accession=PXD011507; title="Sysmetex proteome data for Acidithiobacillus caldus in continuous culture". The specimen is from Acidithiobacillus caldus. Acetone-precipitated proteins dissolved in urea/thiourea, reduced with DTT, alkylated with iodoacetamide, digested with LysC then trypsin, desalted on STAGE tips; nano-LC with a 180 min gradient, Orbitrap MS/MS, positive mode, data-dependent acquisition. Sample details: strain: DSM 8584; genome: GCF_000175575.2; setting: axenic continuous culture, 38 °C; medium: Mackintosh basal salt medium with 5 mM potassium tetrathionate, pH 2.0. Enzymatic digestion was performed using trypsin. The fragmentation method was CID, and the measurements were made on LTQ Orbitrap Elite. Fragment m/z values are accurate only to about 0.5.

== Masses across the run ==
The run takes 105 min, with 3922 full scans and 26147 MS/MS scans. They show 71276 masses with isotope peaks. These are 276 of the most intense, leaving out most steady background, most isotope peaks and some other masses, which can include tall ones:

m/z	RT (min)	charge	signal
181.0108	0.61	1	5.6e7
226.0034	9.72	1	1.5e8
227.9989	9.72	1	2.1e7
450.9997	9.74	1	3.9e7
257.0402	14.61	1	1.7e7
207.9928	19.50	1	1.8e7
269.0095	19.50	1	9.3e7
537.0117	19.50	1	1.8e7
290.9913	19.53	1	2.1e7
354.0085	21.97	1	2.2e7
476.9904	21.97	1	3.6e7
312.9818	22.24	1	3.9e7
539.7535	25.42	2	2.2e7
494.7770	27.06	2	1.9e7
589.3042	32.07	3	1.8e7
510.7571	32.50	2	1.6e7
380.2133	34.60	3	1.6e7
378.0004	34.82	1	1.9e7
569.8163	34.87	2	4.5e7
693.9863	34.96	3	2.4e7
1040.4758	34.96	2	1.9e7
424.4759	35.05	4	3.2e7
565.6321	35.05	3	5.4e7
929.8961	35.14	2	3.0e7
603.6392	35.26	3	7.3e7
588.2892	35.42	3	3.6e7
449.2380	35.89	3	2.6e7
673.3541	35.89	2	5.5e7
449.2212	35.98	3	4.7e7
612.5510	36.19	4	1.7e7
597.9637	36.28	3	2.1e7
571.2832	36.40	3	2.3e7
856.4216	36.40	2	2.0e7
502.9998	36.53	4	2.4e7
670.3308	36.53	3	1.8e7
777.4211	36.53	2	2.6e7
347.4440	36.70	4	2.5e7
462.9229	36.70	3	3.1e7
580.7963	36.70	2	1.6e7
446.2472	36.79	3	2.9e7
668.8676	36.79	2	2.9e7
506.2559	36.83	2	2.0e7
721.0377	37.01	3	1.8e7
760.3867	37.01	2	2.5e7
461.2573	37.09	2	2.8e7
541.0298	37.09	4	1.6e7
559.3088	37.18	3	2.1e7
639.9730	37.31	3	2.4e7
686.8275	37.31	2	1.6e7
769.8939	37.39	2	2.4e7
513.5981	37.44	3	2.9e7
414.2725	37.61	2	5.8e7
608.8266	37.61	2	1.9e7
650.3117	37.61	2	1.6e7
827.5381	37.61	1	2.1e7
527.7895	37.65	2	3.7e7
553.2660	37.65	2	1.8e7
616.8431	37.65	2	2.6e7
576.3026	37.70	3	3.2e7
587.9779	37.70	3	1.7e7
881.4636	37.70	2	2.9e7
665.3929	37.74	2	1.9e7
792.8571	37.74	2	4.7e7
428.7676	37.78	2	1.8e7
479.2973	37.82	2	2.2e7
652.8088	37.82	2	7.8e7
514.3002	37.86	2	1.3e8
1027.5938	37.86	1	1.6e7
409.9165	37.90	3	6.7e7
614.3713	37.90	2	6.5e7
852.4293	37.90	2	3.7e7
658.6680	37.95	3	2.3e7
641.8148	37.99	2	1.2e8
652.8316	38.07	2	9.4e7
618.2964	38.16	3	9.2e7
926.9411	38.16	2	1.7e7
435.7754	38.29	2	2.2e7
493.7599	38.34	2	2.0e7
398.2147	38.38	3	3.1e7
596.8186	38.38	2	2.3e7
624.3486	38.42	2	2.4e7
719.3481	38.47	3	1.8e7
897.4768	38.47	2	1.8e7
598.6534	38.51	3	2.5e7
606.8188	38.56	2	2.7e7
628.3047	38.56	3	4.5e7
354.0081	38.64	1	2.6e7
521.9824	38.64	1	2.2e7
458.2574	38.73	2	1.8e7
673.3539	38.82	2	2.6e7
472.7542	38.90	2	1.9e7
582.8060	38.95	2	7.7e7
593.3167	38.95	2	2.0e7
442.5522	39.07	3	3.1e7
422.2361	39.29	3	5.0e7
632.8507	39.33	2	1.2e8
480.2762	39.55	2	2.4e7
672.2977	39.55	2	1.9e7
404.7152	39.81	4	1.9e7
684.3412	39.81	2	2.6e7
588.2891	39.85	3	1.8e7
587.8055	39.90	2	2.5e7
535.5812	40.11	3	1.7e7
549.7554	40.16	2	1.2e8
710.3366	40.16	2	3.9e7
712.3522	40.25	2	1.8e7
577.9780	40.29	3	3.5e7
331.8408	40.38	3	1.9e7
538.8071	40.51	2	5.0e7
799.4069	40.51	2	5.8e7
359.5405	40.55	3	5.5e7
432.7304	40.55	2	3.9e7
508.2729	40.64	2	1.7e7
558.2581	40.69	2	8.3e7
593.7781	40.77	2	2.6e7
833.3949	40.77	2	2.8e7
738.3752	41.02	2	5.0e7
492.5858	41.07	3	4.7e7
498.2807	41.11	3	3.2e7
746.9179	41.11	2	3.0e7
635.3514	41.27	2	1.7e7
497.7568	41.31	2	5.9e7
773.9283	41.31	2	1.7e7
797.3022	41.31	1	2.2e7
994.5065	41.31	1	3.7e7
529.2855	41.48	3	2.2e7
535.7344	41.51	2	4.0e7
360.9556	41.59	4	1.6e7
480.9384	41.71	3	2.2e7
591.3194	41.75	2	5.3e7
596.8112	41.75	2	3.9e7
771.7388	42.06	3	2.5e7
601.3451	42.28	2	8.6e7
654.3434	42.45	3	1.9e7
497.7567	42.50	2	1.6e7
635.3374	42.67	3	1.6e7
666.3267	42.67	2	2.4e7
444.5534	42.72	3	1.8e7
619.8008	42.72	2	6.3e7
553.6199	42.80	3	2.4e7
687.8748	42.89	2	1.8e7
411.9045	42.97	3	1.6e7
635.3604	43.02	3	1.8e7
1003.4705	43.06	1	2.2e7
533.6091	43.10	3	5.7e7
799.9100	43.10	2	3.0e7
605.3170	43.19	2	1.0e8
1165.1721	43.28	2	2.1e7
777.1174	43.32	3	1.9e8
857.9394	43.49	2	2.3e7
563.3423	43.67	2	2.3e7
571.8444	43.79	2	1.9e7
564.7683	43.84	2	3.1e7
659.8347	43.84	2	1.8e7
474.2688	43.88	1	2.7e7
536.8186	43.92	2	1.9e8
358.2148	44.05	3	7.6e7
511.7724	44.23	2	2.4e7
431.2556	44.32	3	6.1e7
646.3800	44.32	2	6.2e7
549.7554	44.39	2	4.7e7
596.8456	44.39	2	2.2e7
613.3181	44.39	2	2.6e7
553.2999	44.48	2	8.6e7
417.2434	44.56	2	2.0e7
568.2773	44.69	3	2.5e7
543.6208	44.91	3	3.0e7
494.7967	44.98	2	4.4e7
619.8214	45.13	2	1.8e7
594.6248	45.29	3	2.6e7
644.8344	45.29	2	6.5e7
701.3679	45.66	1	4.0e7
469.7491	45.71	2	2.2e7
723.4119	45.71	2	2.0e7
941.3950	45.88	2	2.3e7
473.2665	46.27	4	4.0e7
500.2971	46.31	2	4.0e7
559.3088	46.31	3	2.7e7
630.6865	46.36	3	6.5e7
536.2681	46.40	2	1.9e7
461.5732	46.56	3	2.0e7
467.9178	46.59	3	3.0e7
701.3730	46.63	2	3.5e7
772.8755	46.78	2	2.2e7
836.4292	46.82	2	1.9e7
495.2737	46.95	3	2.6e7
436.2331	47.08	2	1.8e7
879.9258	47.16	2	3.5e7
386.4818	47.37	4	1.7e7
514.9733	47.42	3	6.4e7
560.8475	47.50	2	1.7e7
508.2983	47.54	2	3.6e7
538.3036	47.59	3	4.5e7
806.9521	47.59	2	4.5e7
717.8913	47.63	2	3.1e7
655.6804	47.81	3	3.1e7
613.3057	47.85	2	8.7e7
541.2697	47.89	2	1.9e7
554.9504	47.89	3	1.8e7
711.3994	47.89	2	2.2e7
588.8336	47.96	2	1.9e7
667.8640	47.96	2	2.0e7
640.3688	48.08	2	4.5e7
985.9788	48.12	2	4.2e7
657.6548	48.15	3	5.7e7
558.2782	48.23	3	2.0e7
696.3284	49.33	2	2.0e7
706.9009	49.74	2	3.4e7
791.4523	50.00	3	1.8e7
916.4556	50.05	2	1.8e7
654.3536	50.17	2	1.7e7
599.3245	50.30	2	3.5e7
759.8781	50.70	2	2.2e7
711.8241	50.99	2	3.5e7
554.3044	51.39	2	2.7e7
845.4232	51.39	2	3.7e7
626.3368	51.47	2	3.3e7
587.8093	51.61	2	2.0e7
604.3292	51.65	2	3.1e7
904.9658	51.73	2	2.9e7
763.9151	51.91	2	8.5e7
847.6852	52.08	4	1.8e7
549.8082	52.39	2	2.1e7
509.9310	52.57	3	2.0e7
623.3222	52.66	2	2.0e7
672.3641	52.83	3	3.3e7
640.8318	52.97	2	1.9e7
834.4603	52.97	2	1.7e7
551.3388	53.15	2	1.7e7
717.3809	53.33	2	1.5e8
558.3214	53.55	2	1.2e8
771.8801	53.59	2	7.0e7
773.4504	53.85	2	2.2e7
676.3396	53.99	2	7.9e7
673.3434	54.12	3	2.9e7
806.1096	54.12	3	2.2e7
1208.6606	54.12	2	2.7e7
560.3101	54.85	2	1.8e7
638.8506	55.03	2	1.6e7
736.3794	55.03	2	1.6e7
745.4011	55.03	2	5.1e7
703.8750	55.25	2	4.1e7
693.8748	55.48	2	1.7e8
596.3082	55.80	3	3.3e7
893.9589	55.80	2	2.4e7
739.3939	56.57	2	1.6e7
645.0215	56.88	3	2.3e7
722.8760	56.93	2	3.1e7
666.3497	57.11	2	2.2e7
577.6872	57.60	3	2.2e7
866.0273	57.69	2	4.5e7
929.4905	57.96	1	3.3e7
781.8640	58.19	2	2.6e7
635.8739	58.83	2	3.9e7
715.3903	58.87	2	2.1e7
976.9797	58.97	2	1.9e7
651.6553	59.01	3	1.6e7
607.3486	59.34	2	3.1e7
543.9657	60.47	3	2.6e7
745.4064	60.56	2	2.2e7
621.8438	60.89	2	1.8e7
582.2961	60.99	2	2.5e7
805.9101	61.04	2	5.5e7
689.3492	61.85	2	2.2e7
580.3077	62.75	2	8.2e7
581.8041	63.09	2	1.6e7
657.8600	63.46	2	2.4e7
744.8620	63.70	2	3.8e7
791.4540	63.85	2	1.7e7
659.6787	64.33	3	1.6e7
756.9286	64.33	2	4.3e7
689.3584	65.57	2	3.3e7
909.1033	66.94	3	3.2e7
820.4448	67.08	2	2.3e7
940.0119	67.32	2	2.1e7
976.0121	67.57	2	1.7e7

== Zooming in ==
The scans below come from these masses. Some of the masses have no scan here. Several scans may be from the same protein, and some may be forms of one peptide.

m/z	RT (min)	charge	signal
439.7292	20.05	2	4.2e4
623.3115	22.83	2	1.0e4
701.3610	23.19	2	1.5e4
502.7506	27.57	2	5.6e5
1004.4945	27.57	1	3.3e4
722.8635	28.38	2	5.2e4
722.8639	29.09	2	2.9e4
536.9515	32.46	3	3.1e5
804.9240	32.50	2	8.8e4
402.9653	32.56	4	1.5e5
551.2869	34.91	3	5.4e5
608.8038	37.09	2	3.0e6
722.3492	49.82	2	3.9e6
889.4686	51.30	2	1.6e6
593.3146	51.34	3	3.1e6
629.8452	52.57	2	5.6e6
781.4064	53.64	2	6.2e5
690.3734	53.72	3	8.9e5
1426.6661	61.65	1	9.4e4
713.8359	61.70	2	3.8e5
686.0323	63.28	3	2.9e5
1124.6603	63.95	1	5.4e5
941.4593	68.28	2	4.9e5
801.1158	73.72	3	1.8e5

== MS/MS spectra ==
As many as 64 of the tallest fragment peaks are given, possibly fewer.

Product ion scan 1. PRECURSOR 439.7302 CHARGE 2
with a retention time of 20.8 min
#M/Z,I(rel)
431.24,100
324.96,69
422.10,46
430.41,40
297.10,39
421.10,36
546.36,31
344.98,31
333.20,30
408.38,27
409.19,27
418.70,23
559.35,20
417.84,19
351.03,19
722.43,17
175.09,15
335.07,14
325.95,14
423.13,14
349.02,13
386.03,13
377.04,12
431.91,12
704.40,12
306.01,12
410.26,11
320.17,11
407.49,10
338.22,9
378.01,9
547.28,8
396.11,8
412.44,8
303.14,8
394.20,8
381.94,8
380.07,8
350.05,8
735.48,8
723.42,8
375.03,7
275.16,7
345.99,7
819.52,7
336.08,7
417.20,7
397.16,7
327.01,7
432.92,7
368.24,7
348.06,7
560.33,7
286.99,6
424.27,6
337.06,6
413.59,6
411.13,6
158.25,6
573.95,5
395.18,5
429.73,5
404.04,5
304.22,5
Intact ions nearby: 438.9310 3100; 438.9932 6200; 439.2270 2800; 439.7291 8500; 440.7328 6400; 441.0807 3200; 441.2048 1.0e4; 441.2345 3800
Assignments: y1 at 175.09, y3 at 333.20, y5 at 559.35, y6 at 722.43, b2 at 320.17, b3 at 417.20, b4 at 546.36, b6 at 704.40, b2-NH3 at 303.14, precursor-H2O²⁺ at 430.41, b4 13C at 547.28, y5 13C at 560.33, y6 13C at 723.42
Proposed sequence: RYPEGTR
Estimated confidence: probable, 90%
Source protein: 30S ribosomal protein S1 (BAE27_06585, A0A1E7YN56)

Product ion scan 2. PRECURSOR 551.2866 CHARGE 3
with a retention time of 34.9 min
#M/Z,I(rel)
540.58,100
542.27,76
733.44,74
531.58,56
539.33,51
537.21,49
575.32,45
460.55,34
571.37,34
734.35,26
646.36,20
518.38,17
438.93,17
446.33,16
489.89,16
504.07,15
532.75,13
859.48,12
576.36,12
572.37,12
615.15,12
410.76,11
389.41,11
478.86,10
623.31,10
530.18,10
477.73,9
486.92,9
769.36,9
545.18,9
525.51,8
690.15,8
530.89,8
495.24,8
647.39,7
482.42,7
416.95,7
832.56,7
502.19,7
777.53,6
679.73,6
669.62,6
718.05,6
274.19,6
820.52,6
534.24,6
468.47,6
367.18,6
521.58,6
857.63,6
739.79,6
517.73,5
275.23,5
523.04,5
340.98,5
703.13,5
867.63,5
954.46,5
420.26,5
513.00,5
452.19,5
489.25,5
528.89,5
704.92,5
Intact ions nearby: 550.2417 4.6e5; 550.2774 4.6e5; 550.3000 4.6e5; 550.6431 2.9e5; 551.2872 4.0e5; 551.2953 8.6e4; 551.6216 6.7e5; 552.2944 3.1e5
Assignments: y2 at 274.19, y4 at 518.38, y5 at 575.32, y6 at 646.36, y7 at 733.44, y8 at 832.56, y8²⁺ at 416.95, b7 at 820.52, b7²⁺ at 410.76, b10²⁺ at 539.33, b8²⁺ or b13³⁺ at 460.55, b9²⁺ or y14³⁺ at 504.07, y5 13C at 576.36, y6 13C at 647.39, y7 13C at 734.35
Proposed sequence: [Carbamyl]-VKHPSEVVSAGDEVR
Estimated confidence: uncertain, 60%
Not ruled out: anything else, uncertain, 40%
Source protein: 30S ribosomal protein S1 (BAE27_06585, A0A1E7YN56), if the peptide is right

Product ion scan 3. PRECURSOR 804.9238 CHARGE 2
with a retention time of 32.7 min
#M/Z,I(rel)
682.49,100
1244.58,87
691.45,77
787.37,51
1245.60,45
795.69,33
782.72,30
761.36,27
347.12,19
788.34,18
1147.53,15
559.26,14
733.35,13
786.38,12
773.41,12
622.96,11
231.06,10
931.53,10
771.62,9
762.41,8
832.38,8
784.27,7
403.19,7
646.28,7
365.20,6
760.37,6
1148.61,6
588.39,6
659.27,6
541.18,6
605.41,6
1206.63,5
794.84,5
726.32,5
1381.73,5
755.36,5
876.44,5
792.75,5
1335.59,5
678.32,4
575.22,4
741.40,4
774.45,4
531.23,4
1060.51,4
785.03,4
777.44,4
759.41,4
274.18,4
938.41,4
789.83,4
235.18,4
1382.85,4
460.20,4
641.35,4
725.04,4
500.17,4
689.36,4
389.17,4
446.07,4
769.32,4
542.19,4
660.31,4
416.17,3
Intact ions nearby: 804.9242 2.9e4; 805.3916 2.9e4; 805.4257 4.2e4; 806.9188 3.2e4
Assignments: y2 at 274.18, y3 at 403.19, y5 at 575.22, y6 at 646.28, y7 at 733.35, y8 at 832.38, y9 at 931.53, y10 at 1060.51, y11 at 1147.53, y12 at 1244.58, y12²⁺ at 622.96, y13 at 1381.73, y13²⁺ at 691.45, y14²⁺ at 755.36, b3 at 365.20, b6 at 678.32, b7 at 777.44, b8 at 876.44, b12 at 1206.63, b13 at 1335.59, y4-H2O at 500.17, y13-H2O²⁺ at 682.49, b3-H2O at 347.12, b5-H2O at 531.23, b7-H2O at 759.41, b7-NH3 at 760.37, precursor-H2O²⁺ at 795.69, y11 13C at 1148.61, y12 13C at 1245.60, y13 13C at 1382.85
Proposed sequence: VKHPSEVVSAGDEVR
Estimated confidence: secure, 99%
Source protein: 30S ribosomal protein S1 (BAE27_06585, A0A1E7YN56)

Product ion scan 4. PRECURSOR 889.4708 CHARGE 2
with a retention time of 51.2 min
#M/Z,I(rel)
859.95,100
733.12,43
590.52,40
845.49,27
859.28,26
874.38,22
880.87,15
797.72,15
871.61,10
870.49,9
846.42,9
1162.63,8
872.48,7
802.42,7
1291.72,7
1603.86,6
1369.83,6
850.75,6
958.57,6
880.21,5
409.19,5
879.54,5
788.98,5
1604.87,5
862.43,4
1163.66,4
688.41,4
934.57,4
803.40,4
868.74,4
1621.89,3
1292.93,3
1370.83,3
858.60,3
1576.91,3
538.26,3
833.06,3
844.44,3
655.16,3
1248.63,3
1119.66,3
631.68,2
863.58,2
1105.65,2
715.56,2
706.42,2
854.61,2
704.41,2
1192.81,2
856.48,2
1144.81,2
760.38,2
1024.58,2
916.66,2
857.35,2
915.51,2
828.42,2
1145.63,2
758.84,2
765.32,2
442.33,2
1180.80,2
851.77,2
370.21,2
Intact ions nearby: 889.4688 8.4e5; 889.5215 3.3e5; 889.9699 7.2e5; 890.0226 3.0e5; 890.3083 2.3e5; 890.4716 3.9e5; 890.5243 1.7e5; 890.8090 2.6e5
Assignments: y3 at 409.19, y4 at 538.26, y6 at 765.32, y7 at 862.43, y10²⁺ at 590.52, y12²⁺ at 704.41, y13²⁺ at 733.12, y14²⁺ at 797.72, y15²⁺ at 833.06, b13 at 1369.83, b15 at 1603.86, y7-H2O at 844.44, y7-NH3 at 845.49, y8-NH3 at 958.57, y9-NH3 at 1105.65, y10-NH3 at 1162.63, y11-NH3 at 1291.72, y14-NH3 at 1576.91, y7-NH3 13C at 846.42, y7 13C at 863.58, y10-NH3 13C at 1163.66, b13 13C at 1370.83, b15 13C at 1604.87
Proposed sequence: LAEGVEGFLPAREYAR
Estimated confidence: secure, 99%
Source protein: 30S ribosomal protein S1 (BAE27_06585, A0A1E7YN56)

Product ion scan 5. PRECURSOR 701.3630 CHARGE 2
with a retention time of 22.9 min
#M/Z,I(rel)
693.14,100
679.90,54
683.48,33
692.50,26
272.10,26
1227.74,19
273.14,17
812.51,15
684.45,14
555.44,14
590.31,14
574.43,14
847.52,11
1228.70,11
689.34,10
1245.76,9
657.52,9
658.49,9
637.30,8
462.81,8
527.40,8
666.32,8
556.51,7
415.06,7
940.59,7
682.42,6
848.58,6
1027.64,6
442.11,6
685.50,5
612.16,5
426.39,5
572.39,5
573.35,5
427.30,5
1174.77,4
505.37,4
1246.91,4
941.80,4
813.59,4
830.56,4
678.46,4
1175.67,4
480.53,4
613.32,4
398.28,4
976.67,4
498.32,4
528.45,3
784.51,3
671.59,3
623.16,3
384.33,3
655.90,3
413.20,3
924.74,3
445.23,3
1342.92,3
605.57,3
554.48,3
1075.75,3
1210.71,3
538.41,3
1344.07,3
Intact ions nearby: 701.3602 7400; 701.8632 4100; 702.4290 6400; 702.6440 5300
Assignments: y5 at 590.31, y7 at 847.52, y8 at 976.67, y10 at 1174.77, y11 at 1245.76, b4 at 426.39, b5 at 555.44, b6 at 683.48, b7 at 812.51, b8 at 940.59, b9 at 1027.64, b11 at 1227.74, y4-NH3 at 445.23, y5-H2O at 572.39, y7-NH3 at 830.56, b5-NH3 at 538.41, b11-NH3 at 1210.71, a5 at 527.40, a7 at 784.51, precursor-H2O²⁺ at 692.50, b5 13C at 556.51, b6 13C at 684.45, b7 13C at 813.59, y7 13C at 848.58, y10 13C at 1175.67, y11 13C at 1246.91
Proposed sequence: RAVVEQEQSAER
Estimated confidence: secure, 99%
Source protein: 30S ribosomal protein S1 (BAE27_06585, A0A1E7YN56)

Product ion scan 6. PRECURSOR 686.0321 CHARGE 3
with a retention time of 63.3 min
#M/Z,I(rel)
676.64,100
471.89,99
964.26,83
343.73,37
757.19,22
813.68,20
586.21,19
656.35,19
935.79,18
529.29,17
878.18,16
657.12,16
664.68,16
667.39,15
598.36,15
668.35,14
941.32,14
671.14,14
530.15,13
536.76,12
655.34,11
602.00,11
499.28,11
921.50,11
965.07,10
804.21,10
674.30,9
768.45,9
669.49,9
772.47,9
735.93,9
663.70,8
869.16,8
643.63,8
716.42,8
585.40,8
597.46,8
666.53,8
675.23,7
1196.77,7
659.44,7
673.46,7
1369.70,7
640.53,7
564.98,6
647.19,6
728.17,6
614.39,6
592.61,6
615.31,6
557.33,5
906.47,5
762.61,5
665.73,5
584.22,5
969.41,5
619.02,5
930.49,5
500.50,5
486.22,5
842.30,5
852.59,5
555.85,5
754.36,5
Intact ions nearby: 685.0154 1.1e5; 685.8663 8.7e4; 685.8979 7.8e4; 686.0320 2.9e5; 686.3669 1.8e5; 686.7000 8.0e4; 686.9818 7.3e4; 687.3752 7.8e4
Assignments: y5²⁺ at 343.73, y13²⁺ at 757.19, y14²⁺ at 813.68, y15²⁺ at 878.18, y16²⁺ at 935.79, y17²⁺ at 964.26, b8 at 842.30, b13 at 1369.70, y10-H2O²⁺ at 598.36, y15-H2O²⁺ at 869.16, b6-NH3 at 655.34, b12-H2O²⁺ at 619.02, b13-H2O²⁺ at 676.64, b17²⁺ or b9 at 941.32
Proposed sequence: KGDELEAVVLSIDPERER with an M+1 precursor
Estimated confidence: secure, 99%
Source protein: 30S ribosomal protein S1 (BAE27_06585, A0A1E7YN56)

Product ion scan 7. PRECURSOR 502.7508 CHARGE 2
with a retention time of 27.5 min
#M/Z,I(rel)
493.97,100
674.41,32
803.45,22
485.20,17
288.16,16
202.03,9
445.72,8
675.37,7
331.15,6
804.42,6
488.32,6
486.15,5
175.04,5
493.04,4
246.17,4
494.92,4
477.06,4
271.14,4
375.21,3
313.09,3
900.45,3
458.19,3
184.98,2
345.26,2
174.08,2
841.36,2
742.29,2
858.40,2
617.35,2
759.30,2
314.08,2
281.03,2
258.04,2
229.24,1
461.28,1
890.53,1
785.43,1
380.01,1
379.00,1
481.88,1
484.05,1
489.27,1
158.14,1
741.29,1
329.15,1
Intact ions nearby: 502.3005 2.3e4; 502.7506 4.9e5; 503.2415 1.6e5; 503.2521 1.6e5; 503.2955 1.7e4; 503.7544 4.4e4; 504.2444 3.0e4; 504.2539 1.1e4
Assignments: y2 at 246.17, y3 at 375.21, y4 at 488.32, y6 at 674.41, y7 at 803.45, y8²⁺ at 445.72, b2 at 202.03, b3 at 331.15, b7 at 759.30, b8 at 858.40, b2-NH3 at 184.98, b3-H2O at 313.09, b7-NH3 at 742.29, b8-NH3 at 841.36, a2 at 174.08, precursor-H2O²⁺ at 493.97, y4 13C at 489.27, y6 13C at 675.37, y7 13C at 804.42
Proposed sequence: NSEGELEVK
Estimated confidence: secure, 99%
Source protein: 30S ribosomal protein S1 (BAE27_06585, A0A1E7YN56)

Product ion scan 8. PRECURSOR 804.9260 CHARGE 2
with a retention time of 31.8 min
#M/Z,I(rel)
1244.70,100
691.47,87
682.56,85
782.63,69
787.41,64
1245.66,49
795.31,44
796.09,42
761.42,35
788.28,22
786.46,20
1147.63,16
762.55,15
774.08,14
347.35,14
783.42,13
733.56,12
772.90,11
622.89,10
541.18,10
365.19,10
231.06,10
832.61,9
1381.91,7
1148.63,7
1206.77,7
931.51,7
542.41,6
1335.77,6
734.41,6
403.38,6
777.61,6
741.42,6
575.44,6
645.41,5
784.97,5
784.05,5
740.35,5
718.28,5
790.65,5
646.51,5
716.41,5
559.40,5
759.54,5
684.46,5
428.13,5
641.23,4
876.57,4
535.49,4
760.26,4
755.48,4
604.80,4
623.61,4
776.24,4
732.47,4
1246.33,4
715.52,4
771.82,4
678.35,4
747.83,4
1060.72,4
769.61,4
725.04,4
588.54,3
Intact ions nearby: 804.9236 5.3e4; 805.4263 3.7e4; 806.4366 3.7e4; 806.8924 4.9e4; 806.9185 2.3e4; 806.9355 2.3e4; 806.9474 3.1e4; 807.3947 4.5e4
Same precursor as scan 3. The peaks in common include that scan's y9, y10, y11, y12, y12²⁺, y13, y13²⁺ and y14²⁺.
Assignments: y3 at 403.38, y5 at 575.44, y7 at 733.56, y8 at 832.61, y9 at 931.51, y10 at 1060.72, y11 at 1147.63, y12 at 1244.70, y12²⁺ at 622.89, y13 at 1381.91, y13²⁺ at 691.47, y14²⁺ at 755.48, b3 at 365.19, b6 at 678.35, b7 at 777.61, b8 at 876.57, b12 at 1206.77, b13 at 1335.77, y7-H2O at 715.52, y7-NH3 at 716.41, y13-H2O²⁺ at 682.56, b3-H2O at 347.35, b7-H2O at 759.54, y7 13C at 734.41, y11 13C at 1148.63, y12 13C at 1245.66
Proposed sequence: VKHPSEVVSAGDEVR
Estimated confidence: secure, 99%
Source protein: 30S ribosomal protein S1 (BAE27_06585, A0A1E7YN56)

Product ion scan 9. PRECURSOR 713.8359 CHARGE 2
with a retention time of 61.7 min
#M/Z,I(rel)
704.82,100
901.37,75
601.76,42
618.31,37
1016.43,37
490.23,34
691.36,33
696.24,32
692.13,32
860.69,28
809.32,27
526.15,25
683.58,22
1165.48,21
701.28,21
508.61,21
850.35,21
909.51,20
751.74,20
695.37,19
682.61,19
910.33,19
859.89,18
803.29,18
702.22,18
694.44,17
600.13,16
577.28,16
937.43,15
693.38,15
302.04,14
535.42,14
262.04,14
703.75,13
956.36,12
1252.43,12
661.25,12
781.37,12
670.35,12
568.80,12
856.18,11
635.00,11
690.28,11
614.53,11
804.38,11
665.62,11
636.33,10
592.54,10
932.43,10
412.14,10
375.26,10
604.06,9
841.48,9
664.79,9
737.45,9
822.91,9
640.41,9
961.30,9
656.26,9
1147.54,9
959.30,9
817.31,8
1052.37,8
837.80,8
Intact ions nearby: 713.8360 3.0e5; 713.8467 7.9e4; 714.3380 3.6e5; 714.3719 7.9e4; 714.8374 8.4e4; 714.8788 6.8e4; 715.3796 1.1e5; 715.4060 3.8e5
Assignments: y2 at 262.04, y3 at 375.26, y4 at 490.23, y5 at 618.31, y6 at 804.38, y7 at 901.37, y8 at 1016.43, y10²⁺ at 601.76, b5 at 526.15, b7 at 809.32, b8 at 937.43, b9 at 1052.37, b10 at 1165.48, b11 at 1252.43, b10-H2O at 1147.54, a7 at 781.37, precursor-H2O²⁺ at 704.82
Proposed sequence: [Gln->pyro-Glu]-QLGEDPWQDISR
Estimated confidence: secure, 99%
Source protein: 30S ribosomal protein S1 (BAE27_06585, A0A1E7YN56)

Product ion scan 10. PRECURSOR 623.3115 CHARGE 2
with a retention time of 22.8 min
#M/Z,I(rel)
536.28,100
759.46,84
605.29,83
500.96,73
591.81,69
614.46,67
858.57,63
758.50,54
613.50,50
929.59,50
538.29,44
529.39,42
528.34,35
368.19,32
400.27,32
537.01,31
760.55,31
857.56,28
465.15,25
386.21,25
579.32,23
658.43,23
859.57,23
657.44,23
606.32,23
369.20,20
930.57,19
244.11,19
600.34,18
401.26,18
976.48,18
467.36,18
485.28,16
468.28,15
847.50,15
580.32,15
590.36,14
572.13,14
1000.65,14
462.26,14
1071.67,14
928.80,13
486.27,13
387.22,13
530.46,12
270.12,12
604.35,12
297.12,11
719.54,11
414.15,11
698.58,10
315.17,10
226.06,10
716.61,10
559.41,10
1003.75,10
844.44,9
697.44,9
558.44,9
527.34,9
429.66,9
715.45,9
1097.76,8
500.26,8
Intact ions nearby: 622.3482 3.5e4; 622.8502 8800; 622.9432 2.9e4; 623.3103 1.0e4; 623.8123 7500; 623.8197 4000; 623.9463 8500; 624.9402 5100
Against scan 5, this peptide measures about 156.10 Da lighter. Shared peaks include that scan's y5, y7 and y8. Shifted by that mass: scan 5's b4 to 270.12 (b3 here), b6 to 527.34 (b5 here), b11 to 1071.67 (b10 here).
Assignments: y4 at 462.26, y5 at 590.36, y7 at 847.50, y8 at 976.48, y9²⁺ at 538.29, b3 at 270.12, b5 at 527.34, b10 at 1071.67, precursor-H2O²⁺ at 614.46
Proposed sequence: AVVEQEQSAER
Estimated confidence: probable, 90%
Source protein: 30S ribosomal protein S1 (BAE27_06585, A0A1E7YN56)

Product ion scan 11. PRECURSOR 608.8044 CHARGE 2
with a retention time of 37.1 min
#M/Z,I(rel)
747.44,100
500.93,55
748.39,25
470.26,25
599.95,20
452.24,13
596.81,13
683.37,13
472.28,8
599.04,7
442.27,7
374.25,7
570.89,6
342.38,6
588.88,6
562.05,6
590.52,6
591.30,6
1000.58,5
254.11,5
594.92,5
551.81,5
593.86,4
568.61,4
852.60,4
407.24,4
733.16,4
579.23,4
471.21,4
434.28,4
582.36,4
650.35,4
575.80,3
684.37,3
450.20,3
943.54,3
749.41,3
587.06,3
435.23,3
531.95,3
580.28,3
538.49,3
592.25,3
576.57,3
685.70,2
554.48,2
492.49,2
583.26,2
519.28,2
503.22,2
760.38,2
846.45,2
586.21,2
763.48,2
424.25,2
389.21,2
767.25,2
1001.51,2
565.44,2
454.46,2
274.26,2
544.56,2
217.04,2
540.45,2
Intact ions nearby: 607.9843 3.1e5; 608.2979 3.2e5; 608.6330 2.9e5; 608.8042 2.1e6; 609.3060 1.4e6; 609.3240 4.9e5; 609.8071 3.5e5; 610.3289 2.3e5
Assignments: y3 at 450.20, y4 at 579.23, y5 at 650.35, y6 at 747.44, y7 at 846.45, y8 at 943.54, y9 at 1000.58, y9²⁺ at 500.93, b2 at 217.04, b3 at 274.26, b5 at 470.26, b8 at 767.25, b5-H2O at 452.24, precursor-H2O²⁺ at 599.95, b5 13C at 471.21, y6 13C at 748.39, y9 13C at 1001.51
Proposed sequence: SEGPVPAEQFR
Estimated confidence: secure, 99%
Source protein: 30S ribosomal protein S1 (BAE27_06585, A0A1E7YN56)

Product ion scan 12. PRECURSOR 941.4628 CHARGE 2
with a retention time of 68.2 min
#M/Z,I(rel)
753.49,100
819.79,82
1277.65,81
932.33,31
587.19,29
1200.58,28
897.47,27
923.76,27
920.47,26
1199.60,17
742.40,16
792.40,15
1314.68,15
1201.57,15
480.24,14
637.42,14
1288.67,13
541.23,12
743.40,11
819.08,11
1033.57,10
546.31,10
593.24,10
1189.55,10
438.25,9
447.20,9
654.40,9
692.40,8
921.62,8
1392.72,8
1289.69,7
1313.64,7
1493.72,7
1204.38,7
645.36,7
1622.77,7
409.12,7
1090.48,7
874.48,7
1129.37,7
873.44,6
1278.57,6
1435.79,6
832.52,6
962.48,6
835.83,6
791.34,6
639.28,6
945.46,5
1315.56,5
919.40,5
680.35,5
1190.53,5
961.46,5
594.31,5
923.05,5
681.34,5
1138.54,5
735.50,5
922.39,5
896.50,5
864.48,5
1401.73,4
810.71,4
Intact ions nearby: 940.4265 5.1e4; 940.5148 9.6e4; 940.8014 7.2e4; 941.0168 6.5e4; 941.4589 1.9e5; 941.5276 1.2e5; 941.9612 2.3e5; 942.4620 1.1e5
Assignments: y4 at 447.20, y5 at 546.31, y6 at 645.36, y7 at 792.40, y8 at 920.47, y9 at 1033.57, y11 at 1277.65, y11²⁺ at 639.28, y12 at 1392.72, y13 at 1493.72, y14 at 1622.77, b8 at 962.48, b9 at 1090.48, b12 at 1435.79, b5-H2O at 587.19, b8-NH3 at 945.46, precursor-H2O²⁺ at 932.33, y8 13C at 921.62, y11 13C at 1278.57
Proposed sequence: QMETDPFIQFVVANDK
Estimated confidence: secure, 99%
Source protein: 30S ribosomal protein S1 (BAE27_06585, A0A1E7YN56)

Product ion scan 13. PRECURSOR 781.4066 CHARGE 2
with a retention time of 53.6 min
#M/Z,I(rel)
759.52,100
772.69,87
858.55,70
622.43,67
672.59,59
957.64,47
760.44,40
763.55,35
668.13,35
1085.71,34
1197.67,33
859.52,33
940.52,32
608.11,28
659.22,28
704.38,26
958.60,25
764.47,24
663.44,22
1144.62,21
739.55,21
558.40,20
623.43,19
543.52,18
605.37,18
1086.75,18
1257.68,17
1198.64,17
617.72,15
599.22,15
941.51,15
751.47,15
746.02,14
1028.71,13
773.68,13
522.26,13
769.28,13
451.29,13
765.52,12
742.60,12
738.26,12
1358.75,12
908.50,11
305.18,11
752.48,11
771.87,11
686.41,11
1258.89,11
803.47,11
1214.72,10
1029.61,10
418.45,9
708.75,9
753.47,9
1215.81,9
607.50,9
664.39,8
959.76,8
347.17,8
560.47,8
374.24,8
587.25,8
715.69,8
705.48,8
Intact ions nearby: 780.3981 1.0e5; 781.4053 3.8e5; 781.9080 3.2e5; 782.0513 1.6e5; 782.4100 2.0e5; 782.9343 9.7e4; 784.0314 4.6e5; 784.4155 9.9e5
Assignments: y3 at 305.18, y4 at 418.45, y6 at 622.43, y7 at 759.52, y8 at 858.55, y9 at 957.64, y10 at 1028.71, y11 at 1085.71, y11²⁺ at 543.52, y12 at 1214.72, y12²⁺ at 608.11, y13²⁺ at 672.59, y14²⁺ at 746.02, b6 at 605.37, b7 at 704.38, b8 at 803.47, b9 at 940.52, b11 at 1144.62, b12 at 1257.68, b13 at 1358.75, y12-NH3 at 1197.67, b6-H2O at 587.25, b7-H2O at 686.41, precursor-H2O²⁺ at 772.69, y6 13C at 623.43, b7 13C at 705.48, y7 13C at 760.44, y8 13C at 859.52, b9 13C at 941.51, y9 13C at 958.60, y10 13C at 1029.61, y11 13C at 1086.75, y12-NH3 13C at 1198.64, y12 13C at 1215.81
Proposed sequence: AFEEGAVVHGFLTGK
Estimated confidence: secure, 99%
Source protein: 30S ribosomal protein S1 (BAE27_06585, A0A1E7YN56)

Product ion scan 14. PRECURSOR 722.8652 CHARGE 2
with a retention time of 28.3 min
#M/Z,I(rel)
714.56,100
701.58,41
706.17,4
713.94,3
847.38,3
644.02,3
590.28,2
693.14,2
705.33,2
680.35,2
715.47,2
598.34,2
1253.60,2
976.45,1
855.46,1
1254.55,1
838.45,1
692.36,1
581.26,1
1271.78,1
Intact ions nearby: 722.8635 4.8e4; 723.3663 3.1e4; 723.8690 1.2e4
Assignments: y5 at 590.28, y7 at 847.38, b5 at 598.34, b7 at 855.46, b7-NH3 at 838.45, b11-NH3 at 1253.60, precursor-H2O²⁺ at 713.94, b11-NH3 13C at 1254.55
Proposed sequence: [Carbamyl]-RAVVEQEQSAER
Estimated confidence: outside chance, 35%
Not ruled out: anything else, favoured, 65%
Source protein: 30S ribosomal protein S1 (BAE27_06585, A0A1E7YN56), if the peptide is right

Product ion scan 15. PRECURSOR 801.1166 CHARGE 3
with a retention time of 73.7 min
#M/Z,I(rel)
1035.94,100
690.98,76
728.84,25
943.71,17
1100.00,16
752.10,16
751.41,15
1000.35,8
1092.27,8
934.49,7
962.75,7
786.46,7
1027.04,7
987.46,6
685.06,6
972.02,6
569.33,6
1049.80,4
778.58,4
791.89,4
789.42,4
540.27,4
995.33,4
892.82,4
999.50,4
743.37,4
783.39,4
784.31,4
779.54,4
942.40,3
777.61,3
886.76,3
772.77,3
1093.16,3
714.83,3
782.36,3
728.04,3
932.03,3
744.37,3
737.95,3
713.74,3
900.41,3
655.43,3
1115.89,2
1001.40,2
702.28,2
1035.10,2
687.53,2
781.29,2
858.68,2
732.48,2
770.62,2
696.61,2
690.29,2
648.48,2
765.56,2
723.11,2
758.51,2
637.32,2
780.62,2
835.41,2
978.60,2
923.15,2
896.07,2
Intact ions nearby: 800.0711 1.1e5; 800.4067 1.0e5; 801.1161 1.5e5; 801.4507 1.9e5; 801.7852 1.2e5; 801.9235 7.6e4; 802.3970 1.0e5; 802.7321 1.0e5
Assignments: y13²⁺ at 751.41, y19²⁺ at 1035.94, y19³⁺ at 690.98, y20³⁺ at 728.84, b9 at 900.41, b10 at 999.50, b20²⁺ at 1100.00
Proposed sequence: AFLPGSLVDVRPVRDVAYLEGK
Estimated confidence: probable, 90%
Source protein: 30S ribosomal protein S1 (BAE27_06585, A0A1E7YN56)

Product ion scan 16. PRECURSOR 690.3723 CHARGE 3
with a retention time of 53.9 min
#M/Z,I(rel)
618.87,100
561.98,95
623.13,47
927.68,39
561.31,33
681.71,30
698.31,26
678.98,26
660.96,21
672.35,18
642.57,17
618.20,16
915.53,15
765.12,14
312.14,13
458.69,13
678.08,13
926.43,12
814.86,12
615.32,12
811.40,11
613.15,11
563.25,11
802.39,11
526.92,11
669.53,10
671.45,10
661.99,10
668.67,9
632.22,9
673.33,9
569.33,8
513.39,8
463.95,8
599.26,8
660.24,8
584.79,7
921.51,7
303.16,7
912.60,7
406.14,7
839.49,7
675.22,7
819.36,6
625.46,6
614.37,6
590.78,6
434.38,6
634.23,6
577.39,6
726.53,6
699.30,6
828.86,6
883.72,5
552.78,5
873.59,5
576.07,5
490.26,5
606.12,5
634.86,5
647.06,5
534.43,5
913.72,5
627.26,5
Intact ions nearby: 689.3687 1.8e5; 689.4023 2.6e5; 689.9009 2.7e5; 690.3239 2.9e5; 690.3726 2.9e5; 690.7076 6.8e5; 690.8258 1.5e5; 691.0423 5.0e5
Assignments: y2 at 303.16, y5 at 618.20, y7 at 802.39, y8 at 873.59, y12²⁺ at 678.98, y14²⁺ at 765.12, y15²⁺ at 814.86, y17²⁺ at 927.68, y17³⁺ at 618.87, y18³⁺ at 642.57, b15²⁺ at 726.53, y6-NH3 at 672.35, y4-H2O or a6 at 513.39, y6-H2O or y19³⁺ at 671.45, y6-NH3 13C at 673.33
Proposed sequence: GSAPEVGDRIDVAIASIDRK
Estimated confidence: probable, 90%
Source protein: 30S ribosomal protein S1 (BAE27_06585, A0A1E7YN56)

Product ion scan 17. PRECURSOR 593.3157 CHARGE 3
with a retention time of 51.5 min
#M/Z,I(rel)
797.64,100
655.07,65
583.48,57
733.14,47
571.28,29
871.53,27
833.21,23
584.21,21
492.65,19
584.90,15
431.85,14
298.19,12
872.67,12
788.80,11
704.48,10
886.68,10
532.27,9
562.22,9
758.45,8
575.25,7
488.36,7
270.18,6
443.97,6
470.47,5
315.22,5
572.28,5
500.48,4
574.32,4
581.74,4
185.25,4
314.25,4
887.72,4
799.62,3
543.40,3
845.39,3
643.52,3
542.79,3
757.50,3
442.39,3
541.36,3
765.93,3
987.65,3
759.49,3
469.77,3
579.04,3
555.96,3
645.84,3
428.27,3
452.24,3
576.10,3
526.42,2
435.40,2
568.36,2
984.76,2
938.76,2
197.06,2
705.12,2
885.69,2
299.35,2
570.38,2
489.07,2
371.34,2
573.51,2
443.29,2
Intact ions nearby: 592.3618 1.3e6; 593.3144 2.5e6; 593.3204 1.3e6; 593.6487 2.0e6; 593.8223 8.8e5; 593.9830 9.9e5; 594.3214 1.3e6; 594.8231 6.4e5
Same neutral mass as scan 4, in a different charge state and at about the same time. Recurring here: scan 4's y12²⁺, y13²⁺, y14²⁺ and y15²⁺.
Assignments: y7²⁺ at 431.85, y8²⁺ at 488.36, y9²⁺ at 562.22, y11²⁺ at 655.07, y12²⁺ at 704.48, y13²⁺ at 733.14, y14²⁺ at 797.64, y14³⁺ at 532.27, y15²⁺ at 833.21, b2 at 185.25, b3 at 314.25, b4 at 371.34, b11²⁺ at 542.79, b5-H2O at 452.24, a6 at 571.28, y14-H2O²⁺ or y14-NH3²⁺ at 788.80
Proposed sequence: LAEGVEGFLPAREYAR
Estimated confidence: secure, 99%
Source protein: 30S ribosomal protein S1 (BAE27_06585, A0A1E7YN56)

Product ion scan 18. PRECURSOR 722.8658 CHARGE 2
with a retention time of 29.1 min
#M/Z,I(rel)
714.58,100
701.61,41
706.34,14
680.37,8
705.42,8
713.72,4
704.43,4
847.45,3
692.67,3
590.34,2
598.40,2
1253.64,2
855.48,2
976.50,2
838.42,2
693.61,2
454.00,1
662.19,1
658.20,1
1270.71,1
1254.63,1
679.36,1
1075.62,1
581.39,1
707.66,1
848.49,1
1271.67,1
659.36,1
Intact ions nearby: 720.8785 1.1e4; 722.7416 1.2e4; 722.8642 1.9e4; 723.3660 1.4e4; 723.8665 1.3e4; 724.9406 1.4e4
Assignments: y5 at 590.34, y7 at 847.45, b5 at 598.40, b7 at 855.48, b11 at 1270.71, b5-NH3 at 581.39, precursor-H2O²⁺ at 713.72, y7 13C at 848.49, b11 13C at 1271.67
Proposed sequence: [Carbamyl]-RAVVEQEQSAER
Estimated confidence: outside chance, 35%
Not ruled out: anything else, favoured, 65%
Source protein: 30S ribosomal protein S1 (BAE27_06585, A0A1E7YN56), if the peptide is right

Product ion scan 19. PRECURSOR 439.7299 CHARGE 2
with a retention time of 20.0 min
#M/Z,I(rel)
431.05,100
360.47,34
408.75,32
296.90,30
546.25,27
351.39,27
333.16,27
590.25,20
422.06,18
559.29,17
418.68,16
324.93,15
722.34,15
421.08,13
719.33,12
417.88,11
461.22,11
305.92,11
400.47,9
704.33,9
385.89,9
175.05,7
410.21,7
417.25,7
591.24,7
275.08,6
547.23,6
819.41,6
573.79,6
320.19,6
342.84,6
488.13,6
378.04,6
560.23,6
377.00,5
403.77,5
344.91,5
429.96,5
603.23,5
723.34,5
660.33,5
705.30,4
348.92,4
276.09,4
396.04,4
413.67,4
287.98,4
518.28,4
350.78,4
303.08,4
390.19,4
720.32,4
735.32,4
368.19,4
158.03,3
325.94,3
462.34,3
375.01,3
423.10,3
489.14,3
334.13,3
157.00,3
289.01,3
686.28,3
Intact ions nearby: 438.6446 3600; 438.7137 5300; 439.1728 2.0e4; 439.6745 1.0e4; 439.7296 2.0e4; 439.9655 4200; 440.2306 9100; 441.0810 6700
Same precursor as scan 1. Shared peaks include that scan's b2, b3, b4, b6, y1, y3, y5 and y6.
Assignments: y1 at 175.05, y3 at 333.16, y5 at 559.29, y6 at 722.34, b2 at 320.19, b3 at 417.25, b4 at 546.25, b5 at 603.23, b6 at 704.33, b2-NH3 at 303.08, b6-H2O at 686.28, a4 at 518.28, precursor-H2O²⁺ at 431.05, b4 13C at 547.23, y5 13C at 560.23, y6 13C at 723.34
Proposed sequence: RYPEGTR
Estimated confidence: secure, 99%
Source protein: 30S ribosomal protein S1 (BAE27_06585, A0A1E7YN56)

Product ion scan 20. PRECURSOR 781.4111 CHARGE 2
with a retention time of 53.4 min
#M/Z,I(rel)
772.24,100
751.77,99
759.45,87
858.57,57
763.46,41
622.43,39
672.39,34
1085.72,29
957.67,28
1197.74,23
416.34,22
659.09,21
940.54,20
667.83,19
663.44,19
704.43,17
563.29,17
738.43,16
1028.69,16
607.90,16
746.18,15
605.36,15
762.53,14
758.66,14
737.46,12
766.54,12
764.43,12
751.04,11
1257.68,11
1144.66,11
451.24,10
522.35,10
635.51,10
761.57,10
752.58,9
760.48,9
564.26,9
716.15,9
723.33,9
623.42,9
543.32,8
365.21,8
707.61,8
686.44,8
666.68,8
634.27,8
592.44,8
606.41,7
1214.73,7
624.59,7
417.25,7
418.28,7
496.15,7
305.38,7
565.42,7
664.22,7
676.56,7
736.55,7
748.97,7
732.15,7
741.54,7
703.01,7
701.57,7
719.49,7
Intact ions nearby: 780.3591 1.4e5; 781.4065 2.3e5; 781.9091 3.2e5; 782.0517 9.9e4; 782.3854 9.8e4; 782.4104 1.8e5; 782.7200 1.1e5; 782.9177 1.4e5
The same precursor as scan 13 and at about the same time. Recurring here: scan 13's y9, y10, y11, y11²⁺, y12, y12²⁺, y13²⁺ and y14²⁺.
Assignments: y3 at 305.38, y4 at 418.28, y5 at 565.42, y6 at 622.43, y7 at 759.45, y8 at 858.57, y9 at 957.67, y10 at 1028.69, y11 at 1085.72, y11²⁺ at 543.32, y12 at 1214.73, y12²⁺ at 607.90, y13²⁺ at 672.39, y14²⁺ at 746.18, b6 at 605.36, b7 at 704.43, b9 at 940.54, b11 at 1144.66, b12 at 1257.68, y7-H2O at 741.54, y12-NH3 at 1197.74, b7-H2O at 686.44, precursor-H2O²⁺ at 772.24, b6 13C at 606.41, y6 13C at 623.42, y7 13C at 760.48
Proposed sequence: AFEEGAVVHGFLTGK
Estimated confidence: secure, 99%
Source protein: 30S ribosomal protein S1 (BAE27_06585, A0A1E7YN56)

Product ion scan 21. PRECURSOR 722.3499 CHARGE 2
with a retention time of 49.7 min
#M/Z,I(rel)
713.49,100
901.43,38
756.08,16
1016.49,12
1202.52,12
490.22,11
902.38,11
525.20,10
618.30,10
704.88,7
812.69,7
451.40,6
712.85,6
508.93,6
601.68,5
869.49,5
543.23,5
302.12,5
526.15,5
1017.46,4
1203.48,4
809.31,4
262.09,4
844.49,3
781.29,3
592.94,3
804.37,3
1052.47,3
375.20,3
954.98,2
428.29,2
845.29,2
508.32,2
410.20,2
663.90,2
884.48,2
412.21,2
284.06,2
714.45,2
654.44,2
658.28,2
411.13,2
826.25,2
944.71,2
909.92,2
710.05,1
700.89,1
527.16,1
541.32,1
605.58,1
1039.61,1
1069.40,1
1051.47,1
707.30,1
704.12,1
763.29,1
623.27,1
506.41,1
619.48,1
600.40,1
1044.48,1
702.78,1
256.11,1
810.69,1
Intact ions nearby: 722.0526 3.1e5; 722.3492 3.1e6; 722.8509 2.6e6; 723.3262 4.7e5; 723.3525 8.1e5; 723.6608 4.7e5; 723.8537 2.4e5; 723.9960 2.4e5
Against scan 9, the neutral mass is about 17.03 Da heavier. Recurring here: scan 9's y2, y3, y4, y5, y6, y7, y8 and y10²⁺. Moved by the same mass: that scan's b5 to 543.23, b9 to 1069.40.
Assignments: y2 at 262.09, y3 at 375.20, y4 at 490.22, y5 at 618.30, y6 at 804.37, y7 at 901.43, y7²⁺ at 451.40, y8 at 1016.49, y8²⁺ at 508.93, y10 at 1202.52, y10²⁺ at 601.68, b4 at 428.29, b5 at 543.23, b9 at 1069.40, y7-NH3 at 884.48, b4-H2O at 410.20, b5-H2O at 525.20, b7-NH3 at 809.31, b9-NH3 at 1052.47, precursor-H2O²⁺ at 713.49, y5 13C at 619.48, y7 13C at 902.38, y8 13C at 1017.46, y10 13C at 1203.48
Proposed sequence: QLGEDPWQDISR
Estimated confidence: secure, 99%
Source protein: 30S ribosomal protein S1 (BAE27_06585, A0A1E7YN56)

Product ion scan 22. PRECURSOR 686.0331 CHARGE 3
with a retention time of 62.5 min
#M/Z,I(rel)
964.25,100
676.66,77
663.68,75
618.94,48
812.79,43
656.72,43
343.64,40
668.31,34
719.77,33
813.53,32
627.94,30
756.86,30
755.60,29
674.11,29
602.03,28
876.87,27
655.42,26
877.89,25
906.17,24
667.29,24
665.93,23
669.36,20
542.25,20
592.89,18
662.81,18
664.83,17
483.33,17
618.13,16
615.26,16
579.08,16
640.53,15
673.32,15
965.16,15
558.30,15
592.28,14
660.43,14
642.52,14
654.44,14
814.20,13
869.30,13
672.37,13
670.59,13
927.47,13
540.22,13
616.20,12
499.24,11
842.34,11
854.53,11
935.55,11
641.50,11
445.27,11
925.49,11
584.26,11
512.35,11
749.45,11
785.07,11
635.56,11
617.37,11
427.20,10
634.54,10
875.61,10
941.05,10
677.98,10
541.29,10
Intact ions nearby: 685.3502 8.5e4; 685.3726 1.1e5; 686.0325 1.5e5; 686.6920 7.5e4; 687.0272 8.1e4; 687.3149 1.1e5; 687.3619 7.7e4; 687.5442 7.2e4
Assignments: y5²⁺ at 343.64, y11²⁺ at 656.72, y13²⁺ at 756.86, y14²⁺ at 813.53, y16²⁺ at 935.55, y17²⁺ at 964.25, b6 at 672.37, b8 at 842.34, b17²⁺ at 941.05, b12-H2O²⁺ at 618.94, b12²⁺ or b17³⁺ at 627.94
Proposed sequence: KGDELEAVVLSIDPERER with an M+1 precursor
Estimated confidence: secure, 99%
Source protein: 30S ribosomal protein S1 (BAE27_06585, A0A1E7YN56)

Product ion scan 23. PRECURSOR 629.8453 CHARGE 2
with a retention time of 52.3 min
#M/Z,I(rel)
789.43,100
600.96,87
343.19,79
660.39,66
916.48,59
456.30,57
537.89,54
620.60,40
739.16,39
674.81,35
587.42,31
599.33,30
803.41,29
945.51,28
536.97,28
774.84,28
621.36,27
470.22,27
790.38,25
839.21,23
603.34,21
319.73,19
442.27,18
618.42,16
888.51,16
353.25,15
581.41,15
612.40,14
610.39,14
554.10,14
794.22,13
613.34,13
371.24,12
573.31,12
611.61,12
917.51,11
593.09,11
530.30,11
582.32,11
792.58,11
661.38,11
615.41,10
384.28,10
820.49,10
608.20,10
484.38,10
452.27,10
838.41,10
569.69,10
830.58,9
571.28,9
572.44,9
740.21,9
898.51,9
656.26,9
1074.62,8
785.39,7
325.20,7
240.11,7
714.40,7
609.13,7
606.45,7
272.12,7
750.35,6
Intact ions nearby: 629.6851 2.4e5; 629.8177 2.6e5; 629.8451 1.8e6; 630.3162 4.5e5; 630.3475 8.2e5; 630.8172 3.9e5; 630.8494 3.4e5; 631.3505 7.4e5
Relative to scan 17, the neutral mass is about 519.25 Da lighter. The peaks in common include that scan's b4. Shifted by that mass, divided by the ion's charge: that scan's y14²⁺ to 537.89 (y10²⁺ here), y15²⁺ to 573.31 (y11²⁺ here).
Assignments: y3 at 343.19, y4 at 456.30, y5 at 603.34, y6 at 660.39, y7 at 789.43, y8 at 888.51, y9 at 945.51, y10 at 1074.62, y10²⁺ at 537.89, y11²⁺ at 573.31, b4 at 371.24, b5 at 470.22, b6 at 599.33, b7 at 656.26, b8 at 803.41, b9 at 916.48, y3-H2O at 325.20, b4-H2O at 353.25, b5-H2O at 452.27, b8-H2O at 785.39, b9-H2O at 898.51, a5 at 442.27, a6 at 571.28, precursor-H2O²⁺ at 620.60, y6 13C at 661.38, y7 13C at 790.38, b9 13C at 917.51
Proposed sequence: LAEGVEGFLPAR
Estimated confidence: secure, 99%
Source protein: 30S ribosomal protein S1 (BAE27_06585, A0A1E7YN56)

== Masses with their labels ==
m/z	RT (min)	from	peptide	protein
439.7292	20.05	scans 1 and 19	RYPEGTR	30S ribosomal protein S1 (A0A1E7YN56)
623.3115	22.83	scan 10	AVVEQEQSAER	30S ribosomal protein S1 (A0A1E7YN56)
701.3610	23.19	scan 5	RAVVEQEQSAER	30S ribosomal protein S1 (A0A1E7YN56)
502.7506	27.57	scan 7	NSEGELEVK	30S ribosomal protein S1 (A0A1E7YN56)
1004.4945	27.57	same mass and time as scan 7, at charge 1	NSEGELEVK	30S ribosomal protein S1 (A0A1E7YN56)
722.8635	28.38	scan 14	[Carbamyl]-RAVVEQEQSAER (only a guess)	30S ribosomal protein S1 (A0A1E7YN56), if the peptide is right
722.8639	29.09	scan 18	[Carbamyl]-RAVVEQEQSAER (only a guess)	30S ribosomal protein S1 (A0A1E7YN56), if the peptide is right
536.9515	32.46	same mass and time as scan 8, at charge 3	VKHPSEVVSAGDEVR	30S ribosomal protein S1 (A0A1E7YN56)
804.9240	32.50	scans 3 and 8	VKHPSEVVSAGDEVR	30S ribosomal protein S1 (A0A1E7YN56)
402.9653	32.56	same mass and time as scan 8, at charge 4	VKHPSEVVSAGDEVR	30S ribosomal protein S1 (A0A1E7YN56)
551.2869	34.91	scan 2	[Carbamyl]-VKHPSEVVSAGDEVR (uncertain)	30S ribosomal protein S1 (A0A1E7YN56), if the peptide is right
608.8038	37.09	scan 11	SEGPVPAEQFR	30S ribosomal protein S1 (A0A1E7YN56)
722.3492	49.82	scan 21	QLGEDPWQDISR	30S ribosomal protein S1 (A0A1E7YN56)
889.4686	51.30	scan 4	LAEGVEGFLPAREYAR	30S ribosomal protein S1 (A0A1E7YN56)
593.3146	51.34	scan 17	LAEGVEGFLPAREYAR	30S ribosomal protein S1 (A0A1E7YN56)
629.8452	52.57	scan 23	LAEGVEGFLPAR	30S ribosomal protein S1 (A0A1E7YN56)
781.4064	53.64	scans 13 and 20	AFEEGAVVHGFLTGK	30S ribosomal protein S1 (A0A1E7YN56)
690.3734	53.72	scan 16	GSAPEVGDRIDVAIASIDRK	30S ribosomal protein S1 (A0A1E7YN56)
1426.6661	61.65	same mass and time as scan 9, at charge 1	[Gln->pyro-Glu]-QLGEDPWQDISR	30S ribosomal protein S1 (A0A1E7YN56)
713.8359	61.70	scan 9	[Gln->pyro-Glu]-QLGEDPWQDISR	30S ribosomal protein S1 (A0A1E7YN56)
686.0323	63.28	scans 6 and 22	KGDELEAVVLSIDPERER with an M+1 precursor	30S ribosomal protein S1 (A0A1E7YN56)
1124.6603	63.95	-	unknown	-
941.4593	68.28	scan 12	QMETDPFIQFVVANDK	30S ribosomal protein S1 (A0A1E7YN56)
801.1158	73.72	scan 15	AFLPGSLVDVRPVRDVAYLEGK	30S ribosomal protein S1 (A0A1E7YN56)

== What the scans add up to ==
- Scans 1, 3, 4, 5, 6, 7, 8, 9, 10, 11, 12, 13, 15, 16, 17, 19, 20, 21, 22 and 23: 14 peptides of 30S ribosomal protein S1 (BAE27_06585, A0A1E7YN56). These scans cover residues 53-72, 110-124, 138-159, 180-191, 237-251, 270-288, 420-437, 444-459 and 479-514 of its 573 residues. Scans 2, 14 and 18 may belong here too.